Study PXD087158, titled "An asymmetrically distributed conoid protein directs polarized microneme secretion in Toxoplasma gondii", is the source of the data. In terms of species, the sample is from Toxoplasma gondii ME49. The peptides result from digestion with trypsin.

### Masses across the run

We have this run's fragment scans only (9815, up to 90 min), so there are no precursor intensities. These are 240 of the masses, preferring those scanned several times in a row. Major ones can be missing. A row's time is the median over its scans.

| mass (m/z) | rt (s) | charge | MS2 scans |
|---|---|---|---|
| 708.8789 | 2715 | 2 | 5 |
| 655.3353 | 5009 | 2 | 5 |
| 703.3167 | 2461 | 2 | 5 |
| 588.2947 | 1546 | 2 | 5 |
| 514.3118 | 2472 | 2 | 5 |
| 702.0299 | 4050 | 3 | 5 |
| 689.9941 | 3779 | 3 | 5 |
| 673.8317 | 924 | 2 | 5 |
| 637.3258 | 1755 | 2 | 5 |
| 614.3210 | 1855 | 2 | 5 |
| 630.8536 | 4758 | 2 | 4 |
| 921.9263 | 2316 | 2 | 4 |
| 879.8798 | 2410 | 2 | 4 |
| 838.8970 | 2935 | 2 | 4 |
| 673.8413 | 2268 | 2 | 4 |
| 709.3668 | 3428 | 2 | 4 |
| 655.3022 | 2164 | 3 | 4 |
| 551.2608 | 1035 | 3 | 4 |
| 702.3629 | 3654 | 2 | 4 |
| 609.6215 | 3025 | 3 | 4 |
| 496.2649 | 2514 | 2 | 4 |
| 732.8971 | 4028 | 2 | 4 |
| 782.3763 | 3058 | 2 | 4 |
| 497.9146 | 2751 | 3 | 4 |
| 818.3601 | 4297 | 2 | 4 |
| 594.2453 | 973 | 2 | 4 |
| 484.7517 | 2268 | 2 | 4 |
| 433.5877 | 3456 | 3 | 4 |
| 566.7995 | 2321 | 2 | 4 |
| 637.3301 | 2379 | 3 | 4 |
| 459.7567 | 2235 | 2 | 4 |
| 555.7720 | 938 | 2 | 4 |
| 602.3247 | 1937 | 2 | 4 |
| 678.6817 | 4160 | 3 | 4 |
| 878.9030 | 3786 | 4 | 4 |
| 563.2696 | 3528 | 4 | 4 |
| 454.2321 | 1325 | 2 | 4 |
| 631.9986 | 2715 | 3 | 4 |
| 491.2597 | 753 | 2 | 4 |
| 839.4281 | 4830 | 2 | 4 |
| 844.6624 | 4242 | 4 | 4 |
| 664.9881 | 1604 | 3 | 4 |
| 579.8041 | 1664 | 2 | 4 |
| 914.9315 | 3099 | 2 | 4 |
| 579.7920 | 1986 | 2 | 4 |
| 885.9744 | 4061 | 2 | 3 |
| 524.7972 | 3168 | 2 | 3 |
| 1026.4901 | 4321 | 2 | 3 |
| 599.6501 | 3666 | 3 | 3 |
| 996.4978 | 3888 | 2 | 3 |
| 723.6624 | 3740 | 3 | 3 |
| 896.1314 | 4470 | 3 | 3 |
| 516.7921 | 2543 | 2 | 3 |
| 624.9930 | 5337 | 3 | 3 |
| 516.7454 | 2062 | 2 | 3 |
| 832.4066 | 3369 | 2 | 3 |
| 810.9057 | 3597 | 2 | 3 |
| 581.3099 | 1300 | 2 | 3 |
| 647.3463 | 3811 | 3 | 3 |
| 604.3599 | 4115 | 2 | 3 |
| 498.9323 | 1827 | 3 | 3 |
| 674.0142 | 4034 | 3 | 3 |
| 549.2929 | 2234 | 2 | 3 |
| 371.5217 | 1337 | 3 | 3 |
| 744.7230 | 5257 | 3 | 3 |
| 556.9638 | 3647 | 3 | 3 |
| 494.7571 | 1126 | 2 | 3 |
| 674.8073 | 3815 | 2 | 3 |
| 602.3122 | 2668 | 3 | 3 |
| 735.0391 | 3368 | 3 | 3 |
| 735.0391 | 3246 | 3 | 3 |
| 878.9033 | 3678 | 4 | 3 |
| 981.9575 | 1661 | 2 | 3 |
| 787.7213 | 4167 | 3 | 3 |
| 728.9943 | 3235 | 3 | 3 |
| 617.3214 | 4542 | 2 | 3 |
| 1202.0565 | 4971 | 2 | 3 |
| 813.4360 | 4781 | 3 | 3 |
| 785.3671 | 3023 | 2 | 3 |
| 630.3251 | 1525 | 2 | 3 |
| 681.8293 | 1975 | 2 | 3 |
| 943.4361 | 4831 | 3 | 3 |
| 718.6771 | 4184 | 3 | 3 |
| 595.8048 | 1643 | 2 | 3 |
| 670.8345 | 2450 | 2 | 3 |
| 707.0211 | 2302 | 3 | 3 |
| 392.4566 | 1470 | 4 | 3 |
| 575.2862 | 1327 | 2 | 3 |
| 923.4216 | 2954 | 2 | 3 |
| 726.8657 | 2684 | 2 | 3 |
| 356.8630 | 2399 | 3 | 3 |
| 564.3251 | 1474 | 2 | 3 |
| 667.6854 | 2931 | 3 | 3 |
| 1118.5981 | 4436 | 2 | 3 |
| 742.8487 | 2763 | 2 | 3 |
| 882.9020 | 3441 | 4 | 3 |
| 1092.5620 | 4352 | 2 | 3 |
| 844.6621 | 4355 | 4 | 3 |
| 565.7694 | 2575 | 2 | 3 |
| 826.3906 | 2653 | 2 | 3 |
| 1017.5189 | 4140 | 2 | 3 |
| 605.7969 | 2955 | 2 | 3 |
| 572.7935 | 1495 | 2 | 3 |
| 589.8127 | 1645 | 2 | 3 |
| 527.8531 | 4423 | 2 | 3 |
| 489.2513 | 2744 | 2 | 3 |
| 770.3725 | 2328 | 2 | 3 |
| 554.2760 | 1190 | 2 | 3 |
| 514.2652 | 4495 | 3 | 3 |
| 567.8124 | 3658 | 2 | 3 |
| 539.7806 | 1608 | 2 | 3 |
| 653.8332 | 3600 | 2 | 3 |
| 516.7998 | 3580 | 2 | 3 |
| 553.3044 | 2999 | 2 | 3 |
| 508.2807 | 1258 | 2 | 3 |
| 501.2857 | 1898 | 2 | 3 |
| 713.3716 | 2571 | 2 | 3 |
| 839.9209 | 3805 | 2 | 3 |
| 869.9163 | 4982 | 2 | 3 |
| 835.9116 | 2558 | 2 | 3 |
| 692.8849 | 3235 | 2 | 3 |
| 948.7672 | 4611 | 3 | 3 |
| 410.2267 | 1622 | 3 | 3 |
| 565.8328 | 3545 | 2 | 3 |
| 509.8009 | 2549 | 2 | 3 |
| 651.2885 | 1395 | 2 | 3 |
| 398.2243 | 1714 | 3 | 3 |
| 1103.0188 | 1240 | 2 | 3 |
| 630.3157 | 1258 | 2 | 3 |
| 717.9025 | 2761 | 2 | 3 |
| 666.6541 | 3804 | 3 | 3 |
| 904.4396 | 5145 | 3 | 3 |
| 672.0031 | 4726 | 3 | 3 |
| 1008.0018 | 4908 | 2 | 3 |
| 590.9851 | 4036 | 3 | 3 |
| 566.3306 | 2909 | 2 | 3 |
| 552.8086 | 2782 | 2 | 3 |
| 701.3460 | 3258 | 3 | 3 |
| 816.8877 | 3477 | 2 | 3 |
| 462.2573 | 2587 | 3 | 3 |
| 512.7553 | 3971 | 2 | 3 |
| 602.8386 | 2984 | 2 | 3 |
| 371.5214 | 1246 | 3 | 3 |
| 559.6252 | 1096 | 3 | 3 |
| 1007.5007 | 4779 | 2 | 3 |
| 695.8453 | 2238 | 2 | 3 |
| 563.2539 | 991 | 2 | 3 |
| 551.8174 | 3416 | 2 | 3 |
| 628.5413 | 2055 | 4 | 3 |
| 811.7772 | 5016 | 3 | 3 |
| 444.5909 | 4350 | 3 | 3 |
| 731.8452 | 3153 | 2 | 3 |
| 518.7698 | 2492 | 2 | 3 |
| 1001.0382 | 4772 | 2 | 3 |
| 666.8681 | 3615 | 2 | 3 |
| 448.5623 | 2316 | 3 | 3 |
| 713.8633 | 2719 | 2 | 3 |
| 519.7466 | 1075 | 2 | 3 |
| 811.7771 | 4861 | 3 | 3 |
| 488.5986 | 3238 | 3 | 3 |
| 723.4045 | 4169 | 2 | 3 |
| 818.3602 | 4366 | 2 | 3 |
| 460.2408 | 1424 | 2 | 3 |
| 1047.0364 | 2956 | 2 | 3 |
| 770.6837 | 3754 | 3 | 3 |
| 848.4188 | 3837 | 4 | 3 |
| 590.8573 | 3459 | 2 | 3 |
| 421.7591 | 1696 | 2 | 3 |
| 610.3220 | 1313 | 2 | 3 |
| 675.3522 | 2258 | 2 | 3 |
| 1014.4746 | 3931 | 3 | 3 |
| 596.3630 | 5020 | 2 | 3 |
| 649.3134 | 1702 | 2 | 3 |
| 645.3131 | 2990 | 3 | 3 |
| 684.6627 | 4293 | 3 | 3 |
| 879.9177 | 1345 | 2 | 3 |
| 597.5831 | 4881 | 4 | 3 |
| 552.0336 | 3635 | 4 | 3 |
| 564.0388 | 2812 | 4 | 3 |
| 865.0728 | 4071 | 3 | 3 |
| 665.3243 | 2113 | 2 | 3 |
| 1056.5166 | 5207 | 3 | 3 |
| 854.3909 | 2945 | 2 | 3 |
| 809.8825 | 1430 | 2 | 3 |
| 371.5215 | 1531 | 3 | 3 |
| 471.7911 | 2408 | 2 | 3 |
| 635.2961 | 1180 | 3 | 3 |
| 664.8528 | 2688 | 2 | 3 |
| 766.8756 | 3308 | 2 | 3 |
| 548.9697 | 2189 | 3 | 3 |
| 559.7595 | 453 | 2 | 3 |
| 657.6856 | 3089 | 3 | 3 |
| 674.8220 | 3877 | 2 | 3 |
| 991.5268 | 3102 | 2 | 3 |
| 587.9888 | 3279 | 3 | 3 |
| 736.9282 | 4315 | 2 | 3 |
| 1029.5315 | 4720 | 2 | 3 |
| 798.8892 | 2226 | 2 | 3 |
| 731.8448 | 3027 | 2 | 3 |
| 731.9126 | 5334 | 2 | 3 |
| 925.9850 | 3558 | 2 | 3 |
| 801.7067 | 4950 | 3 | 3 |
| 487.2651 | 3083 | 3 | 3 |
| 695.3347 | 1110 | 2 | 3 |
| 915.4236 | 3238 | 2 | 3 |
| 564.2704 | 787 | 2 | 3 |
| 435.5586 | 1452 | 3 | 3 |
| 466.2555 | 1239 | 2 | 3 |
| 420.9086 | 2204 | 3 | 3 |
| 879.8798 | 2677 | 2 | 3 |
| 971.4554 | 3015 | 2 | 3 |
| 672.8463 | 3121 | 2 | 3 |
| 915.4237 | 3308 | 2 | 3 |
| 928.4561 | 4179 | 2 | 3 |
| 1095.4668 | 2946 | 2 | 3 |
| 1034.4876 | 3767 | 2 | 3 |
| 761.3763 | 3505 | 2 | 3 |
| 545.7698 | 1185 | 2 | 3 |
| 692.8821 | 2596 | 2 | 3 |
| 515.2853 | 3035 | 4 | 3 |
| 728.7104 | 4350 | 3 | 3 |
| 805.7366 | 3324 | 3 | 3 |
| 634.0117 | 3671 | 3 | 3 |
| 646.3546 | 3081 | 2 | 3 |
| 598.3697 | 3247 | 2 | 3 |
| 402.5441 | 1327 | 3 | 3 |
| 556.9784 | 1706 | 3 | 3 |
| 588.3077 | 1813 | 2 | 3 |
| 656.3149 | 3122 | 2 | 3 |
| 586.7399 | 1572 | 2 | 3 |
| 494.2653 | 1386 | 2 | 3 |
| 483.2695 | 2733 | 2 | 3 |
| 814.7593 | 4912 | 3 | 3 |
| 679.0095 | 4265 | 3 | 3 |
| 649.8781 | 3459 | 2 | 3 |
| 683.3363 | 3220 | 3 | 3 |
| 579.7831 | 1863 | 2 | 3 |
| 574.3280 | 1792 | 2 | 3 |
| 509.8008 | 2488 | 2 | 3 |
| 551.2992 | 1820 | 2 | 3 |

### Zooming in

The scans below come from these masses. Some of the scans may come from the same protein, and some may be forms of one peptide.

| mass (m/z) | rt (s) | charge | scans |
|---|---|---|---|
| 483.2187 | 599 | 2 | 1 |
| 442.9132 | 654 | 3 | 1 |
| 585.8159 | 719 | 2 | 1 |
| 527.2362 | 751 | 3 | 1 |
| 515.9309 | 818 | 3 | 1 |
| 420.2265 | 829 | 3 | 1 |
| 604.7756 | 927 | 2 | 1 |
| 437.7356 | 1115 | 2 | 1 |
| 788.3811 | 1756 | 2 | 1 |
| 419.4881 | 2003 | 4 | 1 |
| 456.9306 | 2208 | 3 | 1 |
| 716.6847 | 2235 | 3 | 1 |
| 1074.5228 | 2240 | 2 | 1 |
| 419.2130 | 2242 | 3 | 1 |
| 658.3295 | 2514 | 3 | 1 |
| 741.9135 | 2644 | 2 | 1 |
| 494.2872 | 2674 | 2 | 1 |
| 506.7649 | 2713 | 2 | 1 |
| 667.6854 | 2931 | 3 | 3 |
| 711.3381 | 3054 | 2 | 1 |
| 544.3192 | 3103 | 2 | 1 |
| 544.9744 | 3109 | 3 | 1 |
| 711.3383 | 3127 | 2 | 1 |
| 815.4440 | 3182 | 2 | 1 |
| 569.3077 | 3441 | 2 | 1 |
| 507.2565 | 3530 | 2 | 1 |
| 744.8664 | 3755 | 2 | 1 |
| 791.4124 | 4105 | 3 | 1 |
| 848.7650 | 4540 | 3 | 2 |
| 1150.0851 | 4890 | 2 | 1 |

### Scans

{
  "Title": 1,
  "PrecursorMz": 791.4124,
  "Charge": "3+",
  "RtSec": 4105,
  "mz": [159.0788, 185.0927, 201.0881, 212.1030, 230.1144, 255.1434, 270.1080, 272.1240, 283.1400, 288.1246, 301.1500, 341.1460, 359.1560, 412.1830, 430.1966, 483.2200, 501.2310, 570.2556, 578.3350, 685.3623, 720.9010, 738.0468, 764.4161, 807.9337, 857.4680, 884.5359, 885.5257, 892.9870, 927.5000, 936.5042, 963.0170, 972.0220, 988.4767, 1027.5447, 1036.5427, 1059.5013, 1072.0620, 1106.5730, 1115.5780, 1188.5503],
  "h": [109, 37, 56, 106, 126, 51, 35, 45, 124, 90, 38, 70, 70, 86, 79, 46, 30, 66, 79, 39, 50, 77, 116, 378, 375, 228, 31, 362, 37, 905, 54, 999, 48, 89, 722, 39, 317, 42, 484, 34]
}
Sequence: AASAEASAVSSAVDRDPSLWLLR (very high)
Identified fragments:
- int. PS, 185.0927
- int. AE, 201.0881
- b3-H2O, 212.1030
- b3, 230.1144
- int. AEA, 272.1240
- b4-H2O, 283.1400
- b4, 301.1500
- int. ASAE, 359.1560
- b5-H2O, 412.1830
- b5, 430.1966
- b6-H2O, 483.2200
- b6, 501.2310
- b7-H2O, 570.2556
- y9²⁺, 578.3350
- y12²⁺, 720.9010
- y13²⁺, 764.4161
- y14²⁺, 807.9337
- y15²⁺, 857.4680
- y7, 884.5359
- y16²⁺, 892.9870
- y17-H2O²⁺, 927.5000
- y17²⁺, 936.5042
- y18-H2O²⁺, 963.0170
- y18²⁺, 972.0220
- y19-H2O²⁺, 1027.5447
- y19²⁺, 1036.5427
- y20²⁺, 1072.0620
- y21-H2O²⁺, 1106.5730
- y21²⁺, 1115.5780

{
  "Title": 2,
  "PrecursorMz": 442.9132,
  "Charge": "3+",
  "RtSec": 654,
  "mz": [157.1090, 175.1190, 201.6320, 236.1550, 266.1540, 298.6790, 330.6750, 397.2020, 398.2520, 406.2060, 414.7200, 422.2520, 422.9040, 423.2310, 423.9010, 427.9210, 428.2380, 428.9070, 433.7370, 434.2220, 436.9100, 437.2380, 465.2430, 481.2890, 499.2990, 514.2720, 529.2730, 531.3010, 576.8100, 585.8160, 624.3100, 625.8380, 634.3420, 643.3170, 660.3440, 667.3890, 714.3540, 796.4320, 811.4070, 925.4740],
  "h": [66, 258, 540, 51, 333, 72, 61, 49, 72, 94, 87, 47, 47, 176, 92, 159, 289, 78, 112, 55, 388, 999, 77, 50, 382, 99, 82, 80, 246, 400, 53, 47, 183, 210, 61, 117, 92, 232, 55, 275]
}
Sequence: RLQTPAEEARR (very high)
Identified fragments:
- y1-H2O, 157.1090
- y1, 175.1190
- y3²⁺, 201.6320
- y4²⁺, 266.1540
- b5²⁺, 298.6790
- y5²⁺, 330.6750
- b3, 398.2520
- y7-NH3²⁺, 406.2060
- y7²⁺, 414.7200
- parent-H2O³⁺, 436.9100
- parent-NH3³⁺, 437.2380
- y8²⁺, 465.2430
- b4-H2O, 481.2890
- b4, 499.2990
- y4-NH3, 514.2720
- y9²⁺, 529.2730
- y4, 531.3010
- b10²⁺, 576.8100
- y10²⁺, 585.8160
- y5-NH3, 643.3170
- y5, 660.3440
- b6, 667.3890
- y6-NH3, 714.3540
- b7, 796.4320
- y7-NH3, 811.4070
- b8, 925.4740

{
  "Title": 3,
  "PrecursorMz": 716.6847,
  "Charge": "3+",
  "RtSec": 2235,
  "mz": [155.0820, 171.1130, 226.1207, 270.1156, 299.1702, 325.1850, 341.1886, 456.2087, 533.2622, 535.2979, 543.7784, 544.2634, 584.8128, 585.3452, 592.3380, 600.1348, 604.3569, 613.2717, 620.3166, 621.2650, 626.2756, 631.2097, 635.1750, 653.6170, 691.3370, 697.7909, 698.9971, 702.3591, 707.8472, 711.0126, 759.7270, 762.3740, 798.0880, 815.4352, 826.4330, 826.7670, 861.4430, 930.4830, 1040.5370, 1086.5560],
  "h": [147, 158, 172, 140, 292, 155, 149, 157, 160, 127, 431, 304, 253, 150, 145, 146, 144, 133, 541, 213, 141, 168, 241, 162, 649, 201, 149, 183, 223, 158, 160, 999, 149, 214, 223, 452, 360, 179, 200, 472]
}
Sequence: AVQASSSALSC(+57.02)PGAVAASSEAAR (high)
Identified fragments:
- int. PG, 155.0820
- b2, 171.1130
- int. PGA, 226.1207
- b3, 299.1702
- int. PGAV, 325.1850
- y5, 533.2622
- y12²⁺, 543.7784
- b6, 544.2634
- y7, 691.3370
- parent-NH3³⁺, 711.0126
- y8, 762.3740
- b9, 815.4352
- y9, 861.4430
- y12, 1086.5560

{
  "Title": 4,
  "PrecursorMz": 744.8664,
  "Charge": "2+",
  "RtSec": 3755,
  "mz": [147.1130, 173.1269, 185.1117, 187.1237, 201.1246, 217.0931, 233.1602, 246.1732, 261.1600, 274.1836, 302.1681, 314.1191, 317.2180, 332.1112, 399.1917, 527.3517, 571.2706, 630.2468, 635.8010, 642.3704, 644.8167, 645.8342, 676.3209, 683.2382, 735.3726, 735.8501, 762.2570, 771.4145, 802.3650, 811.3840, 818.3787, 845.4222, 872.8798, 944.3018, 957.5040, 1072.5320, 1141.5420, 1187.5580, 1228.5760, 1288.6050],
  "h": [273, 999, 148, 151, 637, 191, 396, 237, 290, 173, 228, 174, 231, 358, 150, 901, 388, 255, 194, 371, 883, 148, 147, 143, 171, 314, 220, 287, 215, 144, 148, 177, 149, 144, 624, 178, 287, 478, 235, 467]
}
Sequence: IFSPELSEFYEK (high)
Identified fragments:
- y1, 147.1130
- b2, 261.1600
- y9²⁺, 571.2706
- y6, 802.3650
- y9, 1141.5420
- y10, 1228.5760

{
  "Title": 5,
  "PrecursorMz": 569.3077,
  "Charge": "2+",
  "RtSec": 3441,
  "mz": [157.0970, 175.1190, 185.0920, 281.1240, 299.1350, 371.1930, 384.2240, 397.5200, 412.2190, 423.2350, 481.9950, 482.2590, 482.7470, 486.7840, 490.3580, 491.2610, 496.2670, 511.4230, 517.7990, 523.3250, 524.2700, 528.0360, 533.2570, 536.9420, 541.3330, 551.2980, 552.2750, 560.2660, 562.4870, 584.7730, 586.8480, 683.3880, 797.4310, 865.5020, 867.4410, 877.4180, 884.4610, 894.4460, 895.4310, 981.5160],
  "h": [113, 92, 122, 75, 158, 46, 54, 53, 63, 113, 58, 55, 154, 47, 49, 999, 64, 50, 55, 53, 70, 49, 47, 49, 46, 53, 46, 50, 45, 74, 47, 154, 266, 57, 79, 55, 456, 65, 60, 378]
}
Sequence: GVPSNIFTFR (very high)
Identified fragments:
- b2, 157.0970
- y1, 175.1190
- int. PS, 185.0920
- int. PSN-H2O, 281.1240
- int. PSN, 299.1350
- int. PSNI, 412.2190
- y3, 423.2350
- y8-H2O²⁺, 482.2590
- y8-NH3²⁺, 482.7470
- y8²⁺, 491.2610
- y5, 683.3880
- y6, 797.4310
- y7-NH3, 867.4410
- y7, 884.4610
- y8, 981.5160

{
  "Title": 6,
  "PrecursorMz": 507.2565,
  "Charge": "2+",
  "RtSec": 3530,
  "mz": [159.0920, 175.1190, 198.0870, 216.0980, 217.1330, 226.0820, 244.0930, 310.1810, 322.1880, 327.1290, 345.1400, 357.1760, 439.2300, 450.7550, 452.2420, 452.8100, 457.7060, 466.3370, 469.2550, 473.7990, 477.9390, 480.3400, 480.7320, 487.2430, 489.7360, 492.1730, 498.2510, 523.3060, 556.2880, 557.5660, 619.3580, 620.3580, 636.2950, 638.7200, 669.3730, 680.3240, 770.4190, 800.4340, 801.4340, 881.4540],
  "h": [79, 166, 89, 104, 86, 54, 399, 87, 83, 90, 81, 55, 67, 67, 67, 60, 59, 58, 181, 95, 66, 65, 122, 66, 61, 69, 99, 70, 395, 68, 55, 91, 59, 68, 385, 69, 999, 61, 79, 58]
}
Sequence: N(+0.98)QTLSFFR (high); else NQ(+0.98)TLSFFR (very low)
Identified fragments (first sequence):
- y1, 175.1190
- a2, 216.0980
- b2-H2O, 226.0820
- b2, 244.0930
- y2, 322.1880
- b3-H2O, 327.1290
- b3, 345.1400
- y3, 469.2550
- parent-H2O²⁺, 498.2510
- y4, 556.2880
- y5, 669.3730
- y6, 770.4190
- y7-NH3, 881.4540

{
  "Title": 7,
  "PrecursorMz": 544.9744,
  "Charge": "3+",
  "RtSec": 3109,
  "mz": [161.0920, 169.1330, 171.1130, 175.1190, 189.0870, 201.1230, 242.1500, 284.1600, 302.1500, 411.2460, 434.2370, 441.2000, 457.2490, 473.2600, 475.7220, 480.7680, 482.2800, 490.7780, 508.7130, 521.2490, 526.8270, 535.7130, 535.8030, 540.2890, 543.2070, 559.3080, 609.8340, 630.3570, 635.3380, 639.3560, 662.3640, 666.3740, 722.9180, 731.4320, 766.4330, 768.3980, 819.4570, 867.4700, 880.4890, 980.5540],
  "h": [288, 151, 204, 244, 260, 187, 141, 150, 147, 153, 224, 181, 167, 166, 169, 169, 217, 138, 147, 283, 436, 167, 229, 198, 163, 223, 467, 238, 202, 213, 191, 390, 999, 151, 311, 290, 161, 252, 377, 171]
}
Sequence: TSLLTHLVEVEVHR (very high)
Identified fragments:
- a2, 161.0920
- y1, 175.1190
- b2, 189.0870
- int. SL, 201.1230
- b3-H2O, 284.1600
- y3, 411.2460
- y7²⁺, 434.2370
- y12³⁺, 482.2800
- y8²⁺, 490.7780
- y4, 540.2890
- y9²⁺, 559.3080
- y10²⁺, 609.8340
- y5, 639.3560
- y11²⁺, 666.3740
- y12²⁺, 722.9180
- y6, 768.3980
- y7, 867.4700
- y8, 980.5540

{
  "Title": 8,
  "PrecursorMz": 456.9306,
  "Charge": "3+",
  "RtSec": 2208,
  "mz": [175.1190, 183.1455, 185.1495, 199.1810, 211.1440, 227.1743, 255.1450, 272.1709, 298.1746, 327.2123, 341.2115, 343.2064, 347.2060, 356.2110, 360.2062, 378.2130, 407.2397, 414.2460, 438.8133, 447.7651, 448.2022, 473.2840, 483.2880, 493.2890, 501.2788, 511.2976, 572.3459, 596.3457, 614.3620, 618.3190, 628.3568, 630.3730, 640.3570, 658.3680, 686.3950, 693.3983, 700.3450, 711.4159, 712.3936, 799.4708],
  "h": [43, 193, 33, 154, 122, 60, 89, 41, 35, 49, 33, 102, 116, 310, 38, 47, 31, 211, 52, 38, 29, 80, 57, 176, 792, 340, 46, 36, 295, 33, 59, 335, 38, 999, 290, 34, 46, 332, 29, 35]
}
Sequence: RVAPSFPLSAAPR (very high)
Identified fragments:
- y1, 175.1190
- int. PL, 211.1440
- y2-NH3, 255.1450
- y2, 272.1709
- int. PLS, 298.1746
- b3, 327.2123
- y3, 343.2064
- y7-H2O²⁺, 347.2060
- y7²⁺, 356.2110
- b7²⁺, 378.2130
- b4-NH3, 407.2397
- y4, 414.2460
- b5-H2O, 493.2890
- y5, 501.2788
- b5, 511.2976
- y6-H2O, 596.3457
- y6, 614.3620
- a6, 630.3730
- b6-H2O, 640.3570
- b6, 658.3680
- y7-H2O, 693.3983
- y7, 711.4159

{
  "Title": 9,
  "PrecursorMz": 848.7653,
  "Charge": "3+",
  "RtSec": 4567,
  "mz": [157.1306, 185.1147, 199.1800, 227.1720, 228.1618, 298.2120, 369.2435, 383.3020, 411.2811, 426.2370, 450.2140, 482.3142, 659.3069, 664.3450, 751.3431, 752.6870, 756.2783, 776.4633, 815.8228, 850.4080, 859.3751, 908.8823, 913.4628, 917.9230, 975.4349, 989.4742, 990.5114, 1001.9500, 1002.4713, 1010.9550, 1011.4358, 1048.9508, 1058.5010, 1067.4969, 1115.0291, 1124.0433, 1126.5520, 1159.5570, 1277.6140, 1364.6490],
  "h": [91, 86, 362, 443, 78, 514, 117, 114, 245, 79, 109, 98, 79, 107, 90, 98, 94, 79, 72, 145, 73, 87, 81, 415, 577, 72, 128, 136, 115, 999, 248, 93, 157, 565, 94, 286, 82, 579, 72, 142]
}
Sequence: LIALLANGEFHSGEQLGETLGMSR at M+1 (high)
Identified fragments:
- a2, 199.1800
- b2, 227.1720
- b3, 298.2120
- y4, 450.2140
- y6, 664.3450
- y8, 850.4080
- y17²⁺, 917.9230
- y19-NH3²⁺, 1001.9500
- y21-NH3²⁺, 1115.0291
- y12, 1277.6140
- y13, 1364.6490

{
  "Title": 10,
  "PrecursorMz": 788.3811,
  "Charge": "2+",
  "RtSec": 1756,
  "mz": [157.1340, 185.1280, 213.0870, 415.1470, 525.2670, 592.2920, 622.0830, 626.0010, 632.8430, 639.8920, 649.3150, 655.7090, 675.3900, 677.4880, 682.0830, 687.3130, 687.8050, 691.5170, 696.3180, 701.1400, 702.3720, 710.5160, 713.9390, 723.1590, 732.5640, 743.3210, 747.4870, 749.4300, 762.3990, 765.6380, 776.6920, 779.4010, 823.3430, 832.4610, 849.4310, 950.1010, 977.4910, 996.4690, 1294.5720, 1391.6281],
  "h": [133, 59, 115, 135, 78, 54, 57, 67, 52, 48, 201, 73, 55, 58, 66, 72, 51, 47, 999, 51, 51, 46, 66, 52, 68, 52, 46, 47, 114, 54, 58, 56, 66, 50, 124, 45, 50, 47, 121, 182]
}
Sequence: ALPDSDQSLGTADASK (high)
Identified fragments:
- a2, 157.1340
- b2, 185.1280
- int. PD, 213.0870
- int. PDSD, 415.1470
- y6, 592.2920
- y7, 649.3150
- y14-H2O²⁺, 687.3130
- y14-NH3²⁺, 687.8050
- y14²⁺, 696.3180
- y8, 762.3990
- y9, 849.4310
- y10, 977.4910
- y13, 1294.5720
- y14, 1391.6281

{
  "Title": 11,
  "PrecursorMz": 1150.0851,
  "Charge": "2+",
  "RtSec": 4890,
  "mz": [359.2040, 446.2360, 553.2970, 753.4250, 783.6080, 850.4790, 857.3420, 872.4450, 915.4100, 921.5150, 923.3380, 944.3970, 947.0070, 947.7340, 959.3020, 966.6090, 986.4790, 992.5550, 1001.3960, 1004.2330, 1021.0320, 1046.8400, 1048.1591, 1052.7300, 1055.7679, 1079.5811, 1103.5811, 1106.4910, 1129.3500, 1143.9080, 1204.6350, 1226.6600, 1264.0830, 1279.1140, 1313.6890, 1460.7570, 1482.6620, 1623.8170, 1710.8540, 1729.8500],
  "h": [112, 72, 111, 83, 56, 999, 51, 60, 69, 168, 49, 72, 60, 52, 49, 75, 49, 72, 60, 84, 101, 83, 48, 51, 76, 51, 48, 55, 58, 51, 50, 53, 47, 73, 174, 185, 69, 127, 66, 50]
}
Sequence: STVSLTSYFSFSAAPPPLSPSR (very high)
Identified fragments:
- y3, 359.2040
- y4, 446.2360
- y7, 753.4250
- y8, 850.4790
- y9, 921.5150
- b9, 986.4790
- y10, 992.5550
- y11, 1079.5811
- y12, 1226.6600
- y13, 1313.6890
- y14, 1460.7570
- y15, 1623.8170
- y16, 1710.8540

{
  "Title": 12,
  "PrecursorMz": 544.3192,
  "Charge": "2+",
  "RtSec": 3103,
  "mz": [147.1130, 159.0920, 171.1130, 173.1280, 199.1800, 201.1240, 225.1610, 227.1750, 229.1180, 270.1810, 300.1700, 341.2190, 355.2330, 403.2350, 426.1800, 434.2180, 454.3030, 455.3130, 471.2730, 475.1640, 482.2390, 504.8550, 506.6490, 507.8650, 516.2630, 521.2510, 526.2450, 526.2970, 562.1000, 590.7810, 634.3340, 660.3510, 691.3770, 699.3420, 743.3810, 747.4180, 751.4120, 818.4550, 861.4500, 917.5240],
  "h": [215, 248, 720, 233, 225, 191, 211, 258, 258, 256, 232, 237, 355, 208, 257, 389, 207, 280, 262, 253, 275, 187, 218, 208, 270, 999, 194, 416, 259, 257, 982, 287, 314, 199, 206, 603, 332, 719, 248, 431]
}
Sequence: VAVALLSGMAR (very high)
Identified fragments:
- b2, 171.1130
- int. LS-CO, 173.1280
- int. LL-CO, 199.1800
- int. LS, 201.1240
- int. LL, 227.1750
- b3, 270.1810
- b4, 341.2190
- int. AVAL, 355.2330
- y4, 434.2180
- b5, 454.3030
- y5, 521.2510
- y6, 634.3340
- y7, 747.4180
- y8, 818.4550
- y9, 917.5240

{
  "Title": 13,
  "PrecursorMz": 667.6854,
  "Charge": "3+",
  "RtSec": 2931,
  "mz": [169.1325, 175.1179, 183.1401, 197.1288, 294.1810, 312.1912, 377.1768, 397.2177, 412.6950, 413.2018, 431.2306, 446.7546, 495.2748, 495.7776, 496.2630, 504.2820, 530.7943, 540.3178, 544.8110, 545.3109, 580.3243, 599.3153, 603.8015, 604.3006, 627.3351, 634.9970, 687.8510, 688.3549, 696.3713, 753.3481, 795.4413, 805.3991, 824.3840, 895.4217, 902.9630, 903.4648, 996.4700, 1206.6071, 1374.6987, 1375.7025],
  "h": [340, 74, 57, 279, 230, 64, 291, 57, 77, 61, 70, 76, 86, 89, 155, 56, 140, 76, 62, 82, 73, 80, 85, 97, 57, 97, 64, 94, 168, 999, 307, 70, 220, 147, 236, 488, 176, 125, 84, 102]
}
Sequence: VPPVFSPAPITAAPC(+57.02)PSHR (very high)
Identified fragments:
- a2, 169.1325
- y1, 175.1179
- b2, 197.1288
- b3, 294.1810
- int. PIT, 312.1912
- y6²⁺, 377.1768
- y7²⁺, 412.6950
- int. PVFS, 431.2306
- y4, 496.2630
- b5, 540.3178
- int. PVFSPA, 599.3153
- y11²⁺, 603.8015
- y11²⁺+i, 604.3006
- y13²⁺, 687.8510
- y13²⁺+i, 688.3549
- y6, 753.3481
- b8, 795.4413
- y7, 824.3840
- y8, 895.4217
- y17²⁺, 902.9630
- y17²⁺+i, 903.4648
- y9, 996.4700
- y11, 1206.6071
- y13, 1374.6987
- y13+i, 1375.7025

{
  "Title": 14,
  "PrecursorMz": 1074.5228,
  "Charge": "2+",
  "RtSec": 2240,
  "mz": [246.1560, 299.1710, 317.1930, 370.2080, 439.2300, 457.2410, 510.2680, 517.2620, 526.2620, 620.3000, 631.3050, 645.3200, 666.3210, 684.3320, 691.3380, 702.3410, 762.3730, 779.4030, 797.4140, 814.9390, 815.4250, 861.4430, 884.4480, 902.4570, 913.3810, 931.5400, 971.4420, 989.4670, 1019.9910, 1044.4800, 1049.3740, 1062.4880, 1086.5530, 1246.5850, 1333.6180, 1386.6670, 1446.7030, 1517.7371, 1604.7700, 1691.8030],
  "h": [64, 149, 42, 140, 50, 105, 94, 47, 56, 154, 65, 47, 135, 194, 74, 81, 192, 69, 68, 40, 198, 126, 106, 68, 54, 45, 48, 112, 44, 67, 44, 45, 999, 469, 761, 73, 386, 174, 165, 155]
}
Same neutral mass as scan 3, at another charge and at about the same time. Recurring here: that scan's b3, b9, y7, y8, y9 and y12.
Sequence: AVQASSSALSC(+57.02)PGAVAASSEAAR (very high)
Identified fragments:
- y2, 246.1560
- b3, 299.1710
- y3, 317.1930
- b4, 370.2080
- b5-H2O, 439.2300
- b5, 457.2410
- b6-H2O, 526.2620
- y6, 620.3000
- b7, 631.3050
- b8-H2O, 684.3320
- y7, 691.3380
- b8, 702.3410
- y8, 762.3730
- b9-H2O, 797.4140
- b9, 815.4250
- y9, 861.4430
- b10-H2O, 884.4480
- b10, 902.4570
- y21²⁺, 989.4670
- b11-H2O, 1044.4800
- b11, 1062.4880
- y12, 1086.5530
- y13, 1246.5850
- y14, 1333.6180
- b15, 1386.6670
- y15, 1446.7030
- y16, 1517.7371
- y17, 1604.7700
- y18, 1691.8030

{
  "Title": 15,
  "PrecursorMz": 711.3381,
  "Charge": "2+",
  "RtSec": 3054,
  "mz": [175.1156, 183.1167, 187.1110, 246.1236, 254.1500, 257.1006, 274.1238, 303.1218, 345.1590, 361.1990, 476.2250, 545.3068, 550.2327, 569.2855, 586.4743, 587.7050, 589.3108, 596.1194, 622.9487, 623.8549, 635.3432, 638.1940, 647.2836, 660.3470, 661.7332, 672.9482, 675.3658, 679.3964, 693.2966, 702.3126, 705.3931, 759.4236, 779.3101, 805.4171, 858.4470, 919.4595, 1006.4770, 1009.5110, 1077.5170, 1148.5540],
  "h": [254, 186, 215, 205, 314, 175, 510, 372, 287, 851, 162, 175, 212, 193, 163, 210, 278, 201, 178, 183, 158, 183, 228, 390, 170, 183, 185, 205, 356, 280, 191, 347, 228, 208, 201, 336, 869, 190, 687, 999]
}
Sequence: LC(+57.02)AASC(+57.02)VAIDWR (very high)
Identified fragments:
- y1, 175.1156
- a2, 246.1236
- b2, 274.1238
- b3, 345.1590
- y2, 361.1990
- y3, 476.2250
- y4, 589.3108
- y5, 660.3470
- y6, 759.4236
- y7, 919.4595
- y8, 1006.4770
- y9, 1077.5170
- y10, 1148.5540

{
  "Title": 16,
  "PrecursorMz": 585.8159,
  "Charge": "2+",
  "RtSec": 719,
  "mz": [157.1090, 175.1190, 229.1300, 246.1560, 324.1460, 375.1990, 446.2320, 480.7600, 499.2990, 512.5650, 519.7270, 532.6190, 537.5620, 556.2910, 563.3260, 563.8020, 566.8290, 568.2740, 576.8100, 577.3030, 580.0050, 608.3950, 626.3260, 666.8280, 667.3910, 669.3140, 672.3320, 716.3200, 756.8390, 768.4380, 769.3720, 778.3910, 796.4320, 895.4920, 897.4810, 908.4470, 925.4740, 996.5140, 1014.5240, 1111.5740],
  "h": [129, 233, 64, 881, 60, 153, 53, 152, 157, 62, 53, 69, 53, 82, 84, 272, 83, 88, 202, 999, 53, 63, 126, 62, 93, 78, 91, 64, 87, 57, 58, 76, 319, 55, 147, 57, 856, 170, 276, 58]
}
Compared with scan 2, this peptide measures about 156.10 Da lighter. Recurring here: scan 2's b4, b6, b7, b8 and y1. Shifted by that mass: scan 2's y4 to 375.1990 (y3 here).
Sequence: RLQTPAEEAR (very high)
Identified fragments:
- y1-H2O, 157.1090
- y1, 175.1190
- y2-NH3, 229.1300
- y2, 246.1560
- y3, 375.1990
- b4, 499.2990
- parent-H2O²⁺, 576.8100
- parent-NH3²⁺, 577.3030
- b6, 667.3910
- y6, 672.3320
- a7, 768.4380
- b7, 796.4320
- a8, 897.4810
- b8-NH3, 908.4470
- b8, 925.4740
- b9, 996.5140
- y9, 1014.5240

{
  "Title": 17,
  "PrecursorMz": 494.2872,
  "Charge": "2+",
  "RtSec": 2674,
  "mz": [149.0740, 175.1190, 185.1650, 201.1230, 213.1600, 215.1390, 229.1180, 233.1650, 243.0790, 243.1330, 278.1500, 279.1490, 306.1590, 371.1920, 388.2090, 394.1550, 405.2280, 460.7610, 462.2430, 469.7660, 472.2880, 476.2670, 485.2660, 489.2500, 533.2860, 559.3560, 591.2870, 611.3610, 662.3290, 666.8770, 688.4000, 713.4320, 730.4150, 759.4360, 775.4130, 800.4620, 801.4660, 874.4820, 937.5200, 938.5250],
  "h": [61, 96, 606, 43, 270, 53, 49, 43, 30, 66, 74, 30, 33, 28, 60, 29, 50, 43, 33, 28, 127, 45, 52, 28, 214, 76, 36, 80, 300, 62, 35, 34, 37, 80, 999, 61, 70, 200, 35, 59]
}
Sequence: LVLEQVMR (very high)
Identified fragments:
- y1, 175.1190
- a2, 185.1650
- b2, 213.1600
- int. LE-CO, 215.1390
- int. LE, 243.1330
- y2, 306.1590
- int. LEQ, 371.1920
- y6²⁺, 388.2090
- y3, 405.2280
- y4, 533.2860
- y5, 662.3290
- y6, 775.4130
- y7, 874.4820

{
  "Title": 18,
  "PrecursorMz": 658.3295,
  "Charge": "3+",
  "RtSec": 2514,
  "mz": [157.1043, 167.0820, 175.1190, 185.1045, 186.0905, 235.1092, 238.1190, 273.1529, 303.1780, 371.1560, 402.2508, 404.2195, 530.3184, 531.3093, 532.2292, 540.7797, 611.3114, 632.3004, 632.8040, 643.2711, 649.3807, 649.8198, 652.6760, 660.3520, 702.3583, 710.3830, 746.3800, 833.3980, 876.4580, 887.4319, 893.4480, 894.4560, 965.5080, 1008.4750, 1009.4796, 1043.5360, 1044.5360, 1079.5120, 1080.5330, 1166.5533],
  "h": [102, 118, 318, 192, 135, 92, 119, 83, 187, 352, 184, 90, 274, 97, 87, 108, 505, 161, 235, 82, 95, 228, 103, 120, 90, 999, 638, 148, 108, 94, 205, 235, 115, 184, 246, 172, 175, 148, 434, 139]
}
Sequence: RPLEDVPSADFSEQVQR (very high)
Identified fragments:
- y1, 175.1190
- int. FS, 235.1092
- y2, 303.1780
- int. PSAD, 371.1560
- y3, 402.2508
- b7²⁺, 404.2195
- b5, 611.3114
- y11²⁺, 632.3004
- y11²⁺+i, 632.8040
- b6, 710.3830
- y6, 746.3800
- b8-H2O, 876.4580
- y7, 893.4480
- b9, 965.5080
- y8, 1008.4750
- y9, 1079.5120
- b10, 1080.5330
- y10, 1166.5533

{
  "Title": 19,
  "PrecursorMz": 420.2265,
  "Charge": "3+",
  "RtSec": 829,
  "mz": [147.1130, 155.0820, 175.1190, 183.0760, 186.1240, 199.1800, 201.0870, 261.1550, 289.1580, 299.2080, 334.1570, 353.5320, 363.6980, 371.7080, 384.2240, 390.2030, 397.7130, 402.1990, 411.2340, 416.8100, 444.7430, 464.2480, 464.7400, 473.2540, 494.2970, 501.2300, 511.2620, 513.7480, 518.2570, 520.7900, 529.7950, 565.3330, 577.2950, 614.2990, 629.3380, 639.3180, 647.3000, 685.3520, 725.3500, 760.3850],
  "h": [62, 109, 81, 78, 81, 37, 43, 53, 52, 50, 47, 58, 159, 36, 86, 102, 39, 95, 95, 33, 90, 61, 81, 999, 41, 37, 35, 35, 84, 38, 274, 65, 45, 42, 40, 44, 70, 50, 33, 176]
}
Sequence: EAIGKLEQENK (very high)
Identified fragments:
- y1, 147.1130
- b2-H2O, 183.0760
- int. GK, 186.1240
- b2, 201.0870
- y2, 261.1550
- int. IGK, 299.2080
- y9³⁺, 353.5320
- y3, 390.2030
- y7²⁺, 444.7430
- y8-H2O²⁺, 464.2480
- y8-NH3²⁺, 464.7400
- y8²⁺, 473.2540
- y4-NH3, 501.2300
- y4, 518.2570
- y9-H2O²⁺, 520.7900
- y9²⁺, 529.7950
- y5, 647.3000
- y6, 760.3850

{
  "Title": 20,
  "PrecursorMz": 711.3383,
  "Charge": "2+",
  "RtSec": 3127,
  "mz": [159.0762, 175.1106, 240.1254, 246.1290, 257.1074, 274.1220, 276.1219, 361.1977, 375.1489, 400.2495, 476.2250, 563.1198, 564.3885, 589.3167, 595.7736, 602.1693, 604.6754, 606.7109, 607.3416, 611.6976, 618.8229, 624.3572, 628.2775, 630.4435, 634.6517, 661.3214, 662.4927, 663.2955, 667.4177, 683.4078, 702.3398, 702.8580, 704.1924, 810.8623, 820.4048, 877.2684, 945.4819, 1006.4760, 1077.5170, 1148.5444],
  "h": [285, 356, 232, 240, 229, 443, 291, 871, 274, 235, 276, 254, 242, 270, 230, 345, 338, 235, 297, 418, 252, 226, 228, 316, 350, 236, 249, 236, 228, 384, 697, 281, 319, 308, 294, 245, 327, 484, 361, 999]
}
Same precursor as scan 15. Recurring here: scan 15's b2, y2, y3, y8, y9 and y10.
Sequence: LC(+57.02)AASC(+57.02)VAIDWR (very high)
Identified fragments:
- a2, 246.1290
- b2, 274.1220
- y2, 361.1977
- y3, 476.2250
- y8, 1006.4760
- y9, 1077.5170
- y10, 1148.5444

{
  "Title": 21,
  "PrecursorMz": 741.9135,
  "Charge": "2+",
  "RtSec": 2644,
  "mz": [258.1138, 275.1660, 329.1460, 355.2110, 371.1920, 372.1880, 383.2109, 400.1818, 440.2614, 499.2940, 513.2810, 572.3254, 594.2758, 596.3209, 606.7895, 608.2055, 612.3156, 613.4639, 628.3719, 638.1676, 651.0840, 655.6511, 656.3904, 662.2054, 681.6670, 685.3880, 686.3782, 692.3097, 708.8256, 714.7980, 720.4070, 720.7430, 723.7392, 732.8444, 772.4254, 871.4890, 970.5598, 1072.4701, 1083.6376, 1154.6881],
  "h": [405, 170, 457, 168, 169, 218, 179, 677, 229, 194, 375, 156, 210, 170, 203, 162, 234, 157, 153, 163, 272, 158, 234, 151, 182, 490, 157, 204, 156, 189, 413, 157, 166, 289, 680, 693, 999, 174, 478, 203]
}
Sequence: AADAAIVVSPEAIQK (very high)
Identified fragments:
- y2, 275.1660
- b4, 329.1460
- int. DAAI, 371.1920
- a5, 372.1880
- b5, 400.1818
- y6, 685.3880
- y7, 772.4254
- y8, 871.4890
- y9, 970.5598
- y10, 1083.6376
- y11, 1154.6881

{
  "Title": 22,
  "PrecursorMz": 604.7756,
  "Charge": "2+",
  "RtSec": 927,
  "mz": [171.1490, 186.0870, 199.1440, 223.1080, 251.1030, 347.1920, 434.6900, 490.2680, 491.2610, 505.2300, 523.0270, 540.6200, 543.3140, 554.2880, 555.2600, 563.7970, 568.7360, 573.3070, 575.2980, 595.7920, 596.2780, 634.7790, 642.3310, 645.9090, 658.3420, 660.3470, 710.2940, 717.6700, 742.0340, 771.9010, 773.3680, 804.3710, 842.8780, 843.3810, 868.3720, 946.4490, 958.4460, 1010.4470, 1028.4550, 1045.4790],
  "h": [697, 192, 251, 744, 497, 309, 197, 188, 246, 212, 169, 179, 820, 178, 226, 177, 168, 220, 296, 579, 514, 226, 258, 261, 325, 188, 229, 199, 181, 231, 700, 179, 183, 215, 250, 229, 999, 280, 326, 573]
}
Sequence: YSGQDDPVAEK (very high)
Identified fragments:
- int. GQ, 186.0870
- a2, 223.1080
- b2, 251.1030
- y3, 347.1920
- y5, 543.3140
- y6, 658.3420
- y7, 773.3680
- y9, 958.4460
- y10-NH3, 1028.4550
- y10, 1045.4790

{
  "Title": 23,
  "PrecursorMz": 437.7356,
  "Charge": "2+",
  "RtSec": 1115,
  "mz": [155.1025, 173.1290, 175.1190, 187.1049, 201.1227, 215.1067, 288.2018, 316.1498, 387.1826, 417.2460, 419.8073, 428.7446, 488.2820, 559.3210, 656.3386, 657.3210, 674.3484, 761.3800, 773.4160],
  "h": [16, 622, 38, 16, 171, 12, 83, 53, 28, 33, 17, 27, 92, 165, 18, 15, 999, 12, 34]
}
Sequence: TVDAAELR (very high)
Identified fragments:
- a2, 173.1290
- y1, 175.1190
- b2, 201.1227
- y2, 288.2018
- b3, 316.1498
- b4, 387.1826
- y3, 417.2460
- y4, 488.2820
- y5, 559.3210
- y6-H2O, 656.3386
- y6-NH3, 657.3210
- y6, 674.3484
- y7, 773.4160

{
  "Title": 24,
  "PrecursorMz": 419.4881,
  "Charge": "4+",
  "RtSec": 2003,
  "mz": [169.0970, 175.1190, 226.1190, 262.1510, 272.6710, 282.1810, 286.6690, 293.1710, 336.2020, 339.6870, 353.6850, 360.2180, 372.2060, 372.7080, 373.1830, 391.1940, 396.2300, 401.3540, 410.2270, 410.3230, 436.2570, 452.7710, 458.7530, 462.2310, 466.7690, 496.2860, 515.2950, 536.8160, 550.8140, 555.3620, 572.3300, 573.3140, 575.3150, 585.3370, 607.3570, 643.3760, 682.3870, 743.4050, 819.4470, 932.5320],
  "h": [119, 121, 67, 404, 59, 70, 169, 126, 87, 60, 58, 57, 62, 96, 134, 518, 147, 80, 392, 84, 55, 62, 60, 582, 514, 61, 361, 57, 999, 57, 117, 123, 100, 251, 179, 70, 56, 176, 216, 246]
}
Sequence: LSERPVHLPALAESR (very high)
Identified fragments:
- int. PA, 169.0970
- y1, 175.1190
- y2, 262.1510
- int. LPA, 282.1810
- y7²⁺, 372.2060
- y3-H2O, 373.1830
- y3, 391.1940
- b7²⁺, 410.2270
- y4, 462.2310
- b8²⁺, 466.7690
- b9²⁺, 515.2950
- b10²⁺, 550.8140
- y5, 575.3150
- b11²⁺, 607.3570
- b6, 682.3870
- y7, 743.4050
- b7, 819.4470
- b8, 932.5320

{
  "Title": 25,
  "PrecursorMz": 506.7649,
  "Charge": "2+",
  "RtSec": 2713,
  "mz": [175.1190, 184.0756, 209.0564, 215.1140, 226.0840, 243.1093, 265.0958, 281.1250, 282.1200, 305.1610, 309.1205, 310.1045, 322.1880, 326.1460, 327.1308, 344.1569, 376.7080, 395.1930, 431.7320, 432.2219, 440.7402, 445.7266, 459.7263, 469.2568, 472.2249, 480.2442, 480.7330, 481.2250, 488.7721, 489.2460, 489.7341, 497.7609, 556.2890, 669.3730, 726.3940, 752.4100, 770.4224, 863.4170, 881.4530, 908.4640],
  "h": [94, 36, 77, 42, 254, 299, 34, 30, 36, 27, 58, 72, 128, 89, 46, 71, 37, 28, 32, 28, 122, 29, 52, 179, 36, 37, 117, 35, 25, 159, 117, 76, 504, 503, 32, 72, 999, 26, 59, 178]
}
Against scan 6, this peptide measures about 0.98 Da lighter. The peaks in common include that scan's y1, y2, y3, y4, y5 and y6. Shifted by that mass: scan 6's b2 to 243.1093, b3 to 344.1569.
Sequence: NQTLSFFR (very high)
Identified fragments:
- y1, 175.1190
- a2, 215.1140
- b2-NH3, 226.0840
- b2, 243.1093
- y2-NH3, 305.1610
- y2, 322.1880
- b3-H2O, 326.1460
- b3-NH3, 327.1308
- b3, 344.1569
- y6-H2O²⁺, 376.7080
- y7-H2O²⁺, 440.7402
- y3, 469.2568
- parent-H2O²⁺, 497.7609
- y4, 556.2890
- y5, 669.3730
- y6-H2O, 752.4100
- y6, 770.4224
- y7-NH3, 881.4530

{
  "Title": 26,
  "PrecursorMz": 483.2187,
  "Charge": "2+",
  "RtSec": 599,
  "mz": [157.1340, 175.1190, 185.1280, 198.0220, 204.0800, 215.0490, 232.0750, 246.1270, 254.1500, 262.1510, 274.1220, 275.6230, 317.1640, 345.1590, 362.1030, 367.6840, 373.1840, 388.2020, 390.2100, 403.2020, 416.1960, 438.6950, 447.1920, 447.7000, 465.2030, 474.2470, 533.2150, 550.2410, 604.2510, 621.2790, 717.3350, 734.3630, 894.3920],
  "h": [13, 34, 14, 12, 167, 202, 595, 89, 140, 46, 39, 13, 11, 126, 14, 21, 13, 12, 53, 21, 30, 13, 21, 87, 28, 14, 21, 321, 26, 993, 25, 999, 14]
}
Sequence: AC(+57.02)IAC(+57.02)QSR (very high)
Identified fragments:
- int. IA-CO, 157.1340
- y1, 175.1190
- int. IA, 185.1280
- a2, 204.0800
- b2, 232.0750
- int. C(+57.02)I-CO, 246.1270
- y2, 262.1510
- int. C(+57.02)I, 274.1220
- y4²⁺, 275.6230
- a3, 317.1640
- b3, 345.1590
- y6²⁺, 367.6840
- y3-NH3, 373.1840
- a4, 388.2020
- y3, 390.2100
- b4, 416.1960
- y7-H2O²⁺, 438.6950
- y7²⁺, 447.7000
- y4-NH3, 533.2150
- y4, 550.2410
- y5-NH3, 604.2510
- y5, 621.2790
- y6-NH3, 717.3350
- y6, 734.3630
- y7, 894.3920

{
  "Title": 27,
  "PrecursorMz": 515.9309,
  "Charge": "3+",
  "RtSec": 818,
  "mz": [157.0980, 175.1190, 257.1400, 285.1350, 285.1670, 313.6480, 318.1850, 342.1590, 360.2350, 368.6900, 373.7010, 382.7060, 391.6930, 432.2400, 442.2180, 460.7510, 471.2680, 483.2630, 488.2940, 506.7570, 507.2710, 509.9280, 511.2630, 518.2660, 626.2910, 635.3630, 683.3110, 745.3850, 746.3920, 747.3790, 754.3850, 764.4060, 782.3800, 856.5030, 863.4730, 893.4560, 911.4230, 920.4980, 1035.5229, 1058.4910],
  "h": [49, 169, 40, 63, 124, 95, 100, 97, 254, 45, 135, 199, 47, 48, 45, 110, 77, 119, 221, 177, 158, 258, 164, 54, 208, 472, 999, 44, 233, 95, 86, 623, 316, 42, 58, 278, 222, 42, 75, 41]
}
Sequence: RGAPEDGVEFQGKR (very high)
Identified fragments:
- int. GV, 157.0980
- y1, 175.1190
- b3, 285.1670
- b6²⁺, 313.6480
- y5²⁺, 318.1850
- b7²⁺, 342.1590
- y3, 360.2350
- y6-H2O²⁺, 373.7010
- y6²⁺, 382.7060
- b8²⁺, 391.6930
- y7²⁺, 432.2400
- y8²⁺, 460.7510
- y4-NH3, 471.2680
- y4, 488.2940
- parent-H2O³⁺, 509.9280
- b5, 511.2630
- y9²⁺, 518.2660
- b6, 626.2910
- y5, 635.3630
- b7, 683.3110
- y6-H2O, 746.3920
- y6-NH3, 747.3790
- a8, 754.3850
- y6, 764.4060
- b8, 782.3800
- y7, 863.4730
- b9, 911.4230
- y8, 920.4980
- y9, 1035.5229
- b10, 1058.4910

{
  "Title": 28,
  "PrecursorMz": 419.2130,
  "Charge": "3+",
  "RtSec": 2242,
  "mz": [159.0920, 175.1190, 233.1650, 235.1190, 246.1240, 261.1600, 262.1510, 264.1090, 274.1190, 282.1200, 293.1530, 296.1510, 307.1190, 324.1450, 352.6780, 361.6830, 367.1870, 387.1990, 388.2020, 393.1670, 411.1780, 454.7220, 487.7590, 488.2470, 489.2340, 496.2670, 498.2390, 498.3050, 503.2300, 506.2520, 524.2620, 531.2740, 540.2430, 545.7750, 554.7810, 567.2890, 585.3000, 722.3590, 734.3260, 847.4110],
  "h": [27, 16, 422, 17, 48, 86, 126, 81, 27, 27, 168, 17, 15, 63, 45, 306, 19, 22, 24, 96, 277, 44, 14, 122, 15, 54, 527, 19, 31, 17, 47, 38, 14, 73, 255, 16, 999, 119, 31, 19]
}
Sequence: FLSWHPPESR (very high)
Identified fragments:
- imm. W, 159.0920
- y1, 175.1190
- a2, 233.1650
- int. HP, 235.1190
- int. SW-CO, 246.1240
- b2, 261.1600
- y2, 262.1510
- int. SW, 274.1190
- y5²⁺, 293.1530
- int. WH-CO, 296.1510
- int. WH, 324.1450
- y6-H2O²⁺, 352.6780
- y6²⁺, 361.6830
- int. SWH-H2O, 393.1670
- int. SWH, 411.1780
- y7²⁺, 454.7220
- y4, 488.2470
- y8-H2O²⁺, 489.2340
- y8²⁺, 498.2390
- int. LSWH, 524.2620
- y9-H2O²⁺, 545.7750
- y9²⁺, 554.7810
- y5-H2O, 567.2890
- y5, 585.3000
- y6, 722.3590

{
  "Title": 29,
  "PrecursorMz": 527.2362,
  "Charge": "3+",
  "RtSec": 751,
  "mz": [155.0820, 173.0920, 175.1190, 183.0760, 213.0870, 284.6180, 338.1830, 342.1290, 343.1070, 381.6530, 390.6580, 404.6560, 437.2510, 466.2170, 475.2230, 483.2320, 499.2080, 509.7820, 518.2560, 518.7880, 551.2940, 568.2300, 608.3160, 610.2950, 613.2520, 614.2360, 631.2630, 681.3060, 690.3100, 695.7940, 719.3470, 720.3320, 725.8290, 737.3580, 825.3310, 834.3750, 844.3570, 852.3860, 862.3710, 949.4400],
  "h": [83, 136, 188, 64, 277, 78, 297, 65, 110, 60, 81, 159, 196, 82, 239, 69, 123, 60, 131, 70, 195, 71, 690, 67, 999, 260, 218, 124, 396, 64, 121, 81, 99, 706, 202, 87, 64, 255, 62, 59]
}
Sequence: EAC(+57.02)RNPDEGNVYR (very high)
Identified fragments:
- a2, 173.0920
- y1, 175.1190
- b2-H2O, 183.0760
- int. PD, 213.0870
- y2, 338.1830
- int. PDE, 342.1290
- b3-H2O, 343.1070
- y3, 437.2510
- y8-H2O²⁺, 466.2170
- y8²⁺, 475.2230
- int. RNPD, 483.2320
- b4-H2O, 499.2080
- y4, 551.2940
- y5, 608.3160
- y10²⁺, 610.2950
- b5-H2O, 613.2520
- b5-NH3, 614.2360
- b5, 631.2630
- y11-H2O²⁺, 681.3060
- y11²⁺, 690.3100
- y6-H2O, 719.3470
- y6-NH3, 720.3320
- y12²⁺, 725.8290
- y6, 737.3580
- b7-H2O, 825.3310
- y7-H2O, 834.3750
- y7, 852.3860
- y8, 949.4400

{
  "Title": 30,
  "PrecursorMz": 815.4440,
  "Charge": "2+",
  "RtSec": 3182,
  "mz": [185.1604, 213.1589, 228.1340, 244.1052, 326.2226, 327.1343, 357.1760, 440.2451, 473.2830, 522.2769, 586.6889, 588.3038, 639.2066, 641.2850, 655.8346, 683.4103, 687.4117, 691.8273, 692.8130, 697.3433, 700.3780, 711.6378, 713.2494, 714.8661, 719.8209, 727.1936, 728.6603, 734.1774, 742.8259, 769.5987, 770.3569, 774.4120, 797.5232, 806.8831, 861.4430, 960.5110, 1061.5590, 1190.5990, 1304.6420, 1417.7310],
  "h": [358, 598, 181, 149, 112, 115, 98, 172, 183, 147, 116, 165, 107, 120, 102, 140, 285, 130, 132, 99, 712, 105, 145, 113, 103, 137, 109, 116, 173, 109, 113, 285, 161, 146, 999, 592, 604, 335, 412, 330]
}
Sequence: VLLNETVSSVDLANR (very high)
Identified fragments:
- b2, 213.1589
- int. LN, 228.1340
- int. LNE, 357.1760
- y4, 473.2830
- y10-H2O²⁺, 522.2769
- y5, 588.3038
- y7, 774.4120
- y8, 861.4430
- y9, 960.5110
- y10, 1061.5590
- y11, 1190.5990
- y12, 1304.6420
- y13, 1417.7310

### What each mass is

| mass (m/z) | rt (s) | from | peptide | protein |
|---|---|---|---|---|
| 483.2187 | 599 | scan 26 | AC(+57.02)IAC(+57.02)QSR | G protein gamma domain-containing protein (S8FDT0) |
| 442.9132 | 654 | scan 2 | RLQTPAEEARR | G protein gamma domain-containing protein (S8FDT0) |
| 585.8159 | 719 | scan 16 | RLQTPAEEAR | G protein gamma domain-containing protein (S8FDT0) |
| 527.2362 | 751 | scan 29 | EAC(+57.02)RNPDEGNVYR | G protein gamma domain-containing protein (S8FDT0) |
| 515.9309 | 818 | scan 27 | RGAPEDGVEFQGKR | G protein gamma domain-containing protein (S8FDT0) |
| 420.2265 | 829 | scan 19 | EAIGKLEQENK | G protein gamma domain-containing protein (S8FDT0) |
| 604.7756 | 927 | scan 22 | YSGQDDPVAEK | Zinc finger protein (A0A125YQM7) |
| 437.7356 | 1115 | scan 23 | TVDAAELR | G protein gamma domain-containing protein (S8FDT0) |
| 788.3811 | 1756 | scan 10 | ALPDSDQSLGTADASK | monodehydroascorbate reductase (NADH) (S8F0H7) |
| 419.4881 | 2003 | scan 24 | LSERPVHLPALAESR | G protein gamma domain-containing protein (S8FDT0) |
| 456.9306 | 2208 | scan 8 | RVAPSFPLSAAPR | G protein gamma domain-containing protein (S8FDT0) |
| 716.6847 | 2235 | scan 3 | AVQASSSALSC(+57.02)PGAVAASSEAAR | G protein gamma domain-containing protein (S8FDT0) |
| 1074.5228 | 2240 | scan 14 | AVQASSSALSC(+57.02)PGAVAASSEAAR | G protein gamma domain-containing protein (S8FDT0) |
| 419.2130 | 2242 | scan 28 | FLSWHPPESR | G protein gamma domain-containing protein (S8FDT0) |
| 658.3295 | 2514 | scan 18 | RPLEDVPSADFSEQVQR | G protein gamma domain-containing protein (S8FDT0) |
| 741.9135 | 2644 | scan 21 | AADAAIVVSPEAIQK | monodehydroascorbate reductase (NADH) (S8F0H7) |
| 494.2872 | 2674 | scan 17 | LVLEQVMR | G protein gamma domain-containing protein (S8FDT0) |
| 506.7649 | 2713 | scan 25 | NQTLSFFR | G protein gamma domain-containing protein (S8FDT0) |
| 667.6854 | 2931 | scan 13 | VPPVFSPAPITAAPC(+57.02)PSHR | G protein gamma domain-containing protein (S8FDT0) |
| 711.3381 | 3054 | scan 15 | LC(+57.02)AASC(+57.02)VAIDWR | G protein gamma domain-containing protein (S8FDT0) |
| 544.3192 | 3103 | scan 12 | VAVALLSGMAR | Uncharacterized protein (S8GIN8) |
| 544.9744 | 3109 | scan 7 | TSLLTHLVEVEVHR | Uncharacterized protein (S8GIN8) |
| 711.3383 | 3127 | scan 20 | LC(+57.02)AASC(+57.02)VAIDWR | G protein gamma domain-containing protein (S8FDT0) |
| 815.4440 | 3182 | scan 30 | VLLNETVSSVDLANR | monodehydroascorbate reductase (NADH) (S8F0H7) |
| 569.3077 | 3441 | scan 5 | GVPSNIFTFR | monodehydroascorbate reductase (NADH) (S8F0H7) |
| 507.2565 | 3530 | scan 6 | N(+0.98)QTLSFFR (site uncertain) | G protein gamma domain-containing protein (S8FDT0) |
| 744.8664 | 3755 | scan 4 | IFSPELSEFYEK | monodehydroascorbate reductase (NADH) (S8F0H7) |
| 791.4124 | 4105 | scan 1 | AASAEASAVSSAVDRDPSLWLLR | G protein gamma domain-containing protein (S8FDT0) |
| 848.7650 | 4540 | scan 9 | LIALLANGEFHSGEQLGETLGMSR at M+1 | birA of Escherichia coli, a contaminant |
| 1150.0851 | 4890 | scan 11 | STVSLTSYFSFSAAPPPLSPSR | G protein gamma domain-containing protein (S8FDT0) |

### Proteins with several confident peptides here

- Scans 1, 2, 3, 6, 8, 11, 13, 14, 15, 16, 17, 18, 19, 20, 23, 24, 25, 26, 27, 28 and 29: 18 peptides of G protein gamma domain-containing protein (TGME49_252880, S8FDT0). These scans cover residues 117-139, 146-174, 194-234, 349-356, 361-368, 442-519, 525-541, 626-636, 647-654 and 684-695 of its 3168 residues.
- Scans 4, 5, 10, 21 and 30: 5 peptides of monodehydroascorbate reductase (NADH) (TGME49_255890, S8F0H7). These scans cover residues 317-331, 368-377, 403-418, 457-468 and 748-762 of its 788 residues.
- Scans 7 and 12: 2 peptides of Uncharacterized protein (TGME49_269290, S8GIN8). These scans cover residues 837-850 and 3607-3617 of its 4668 residues.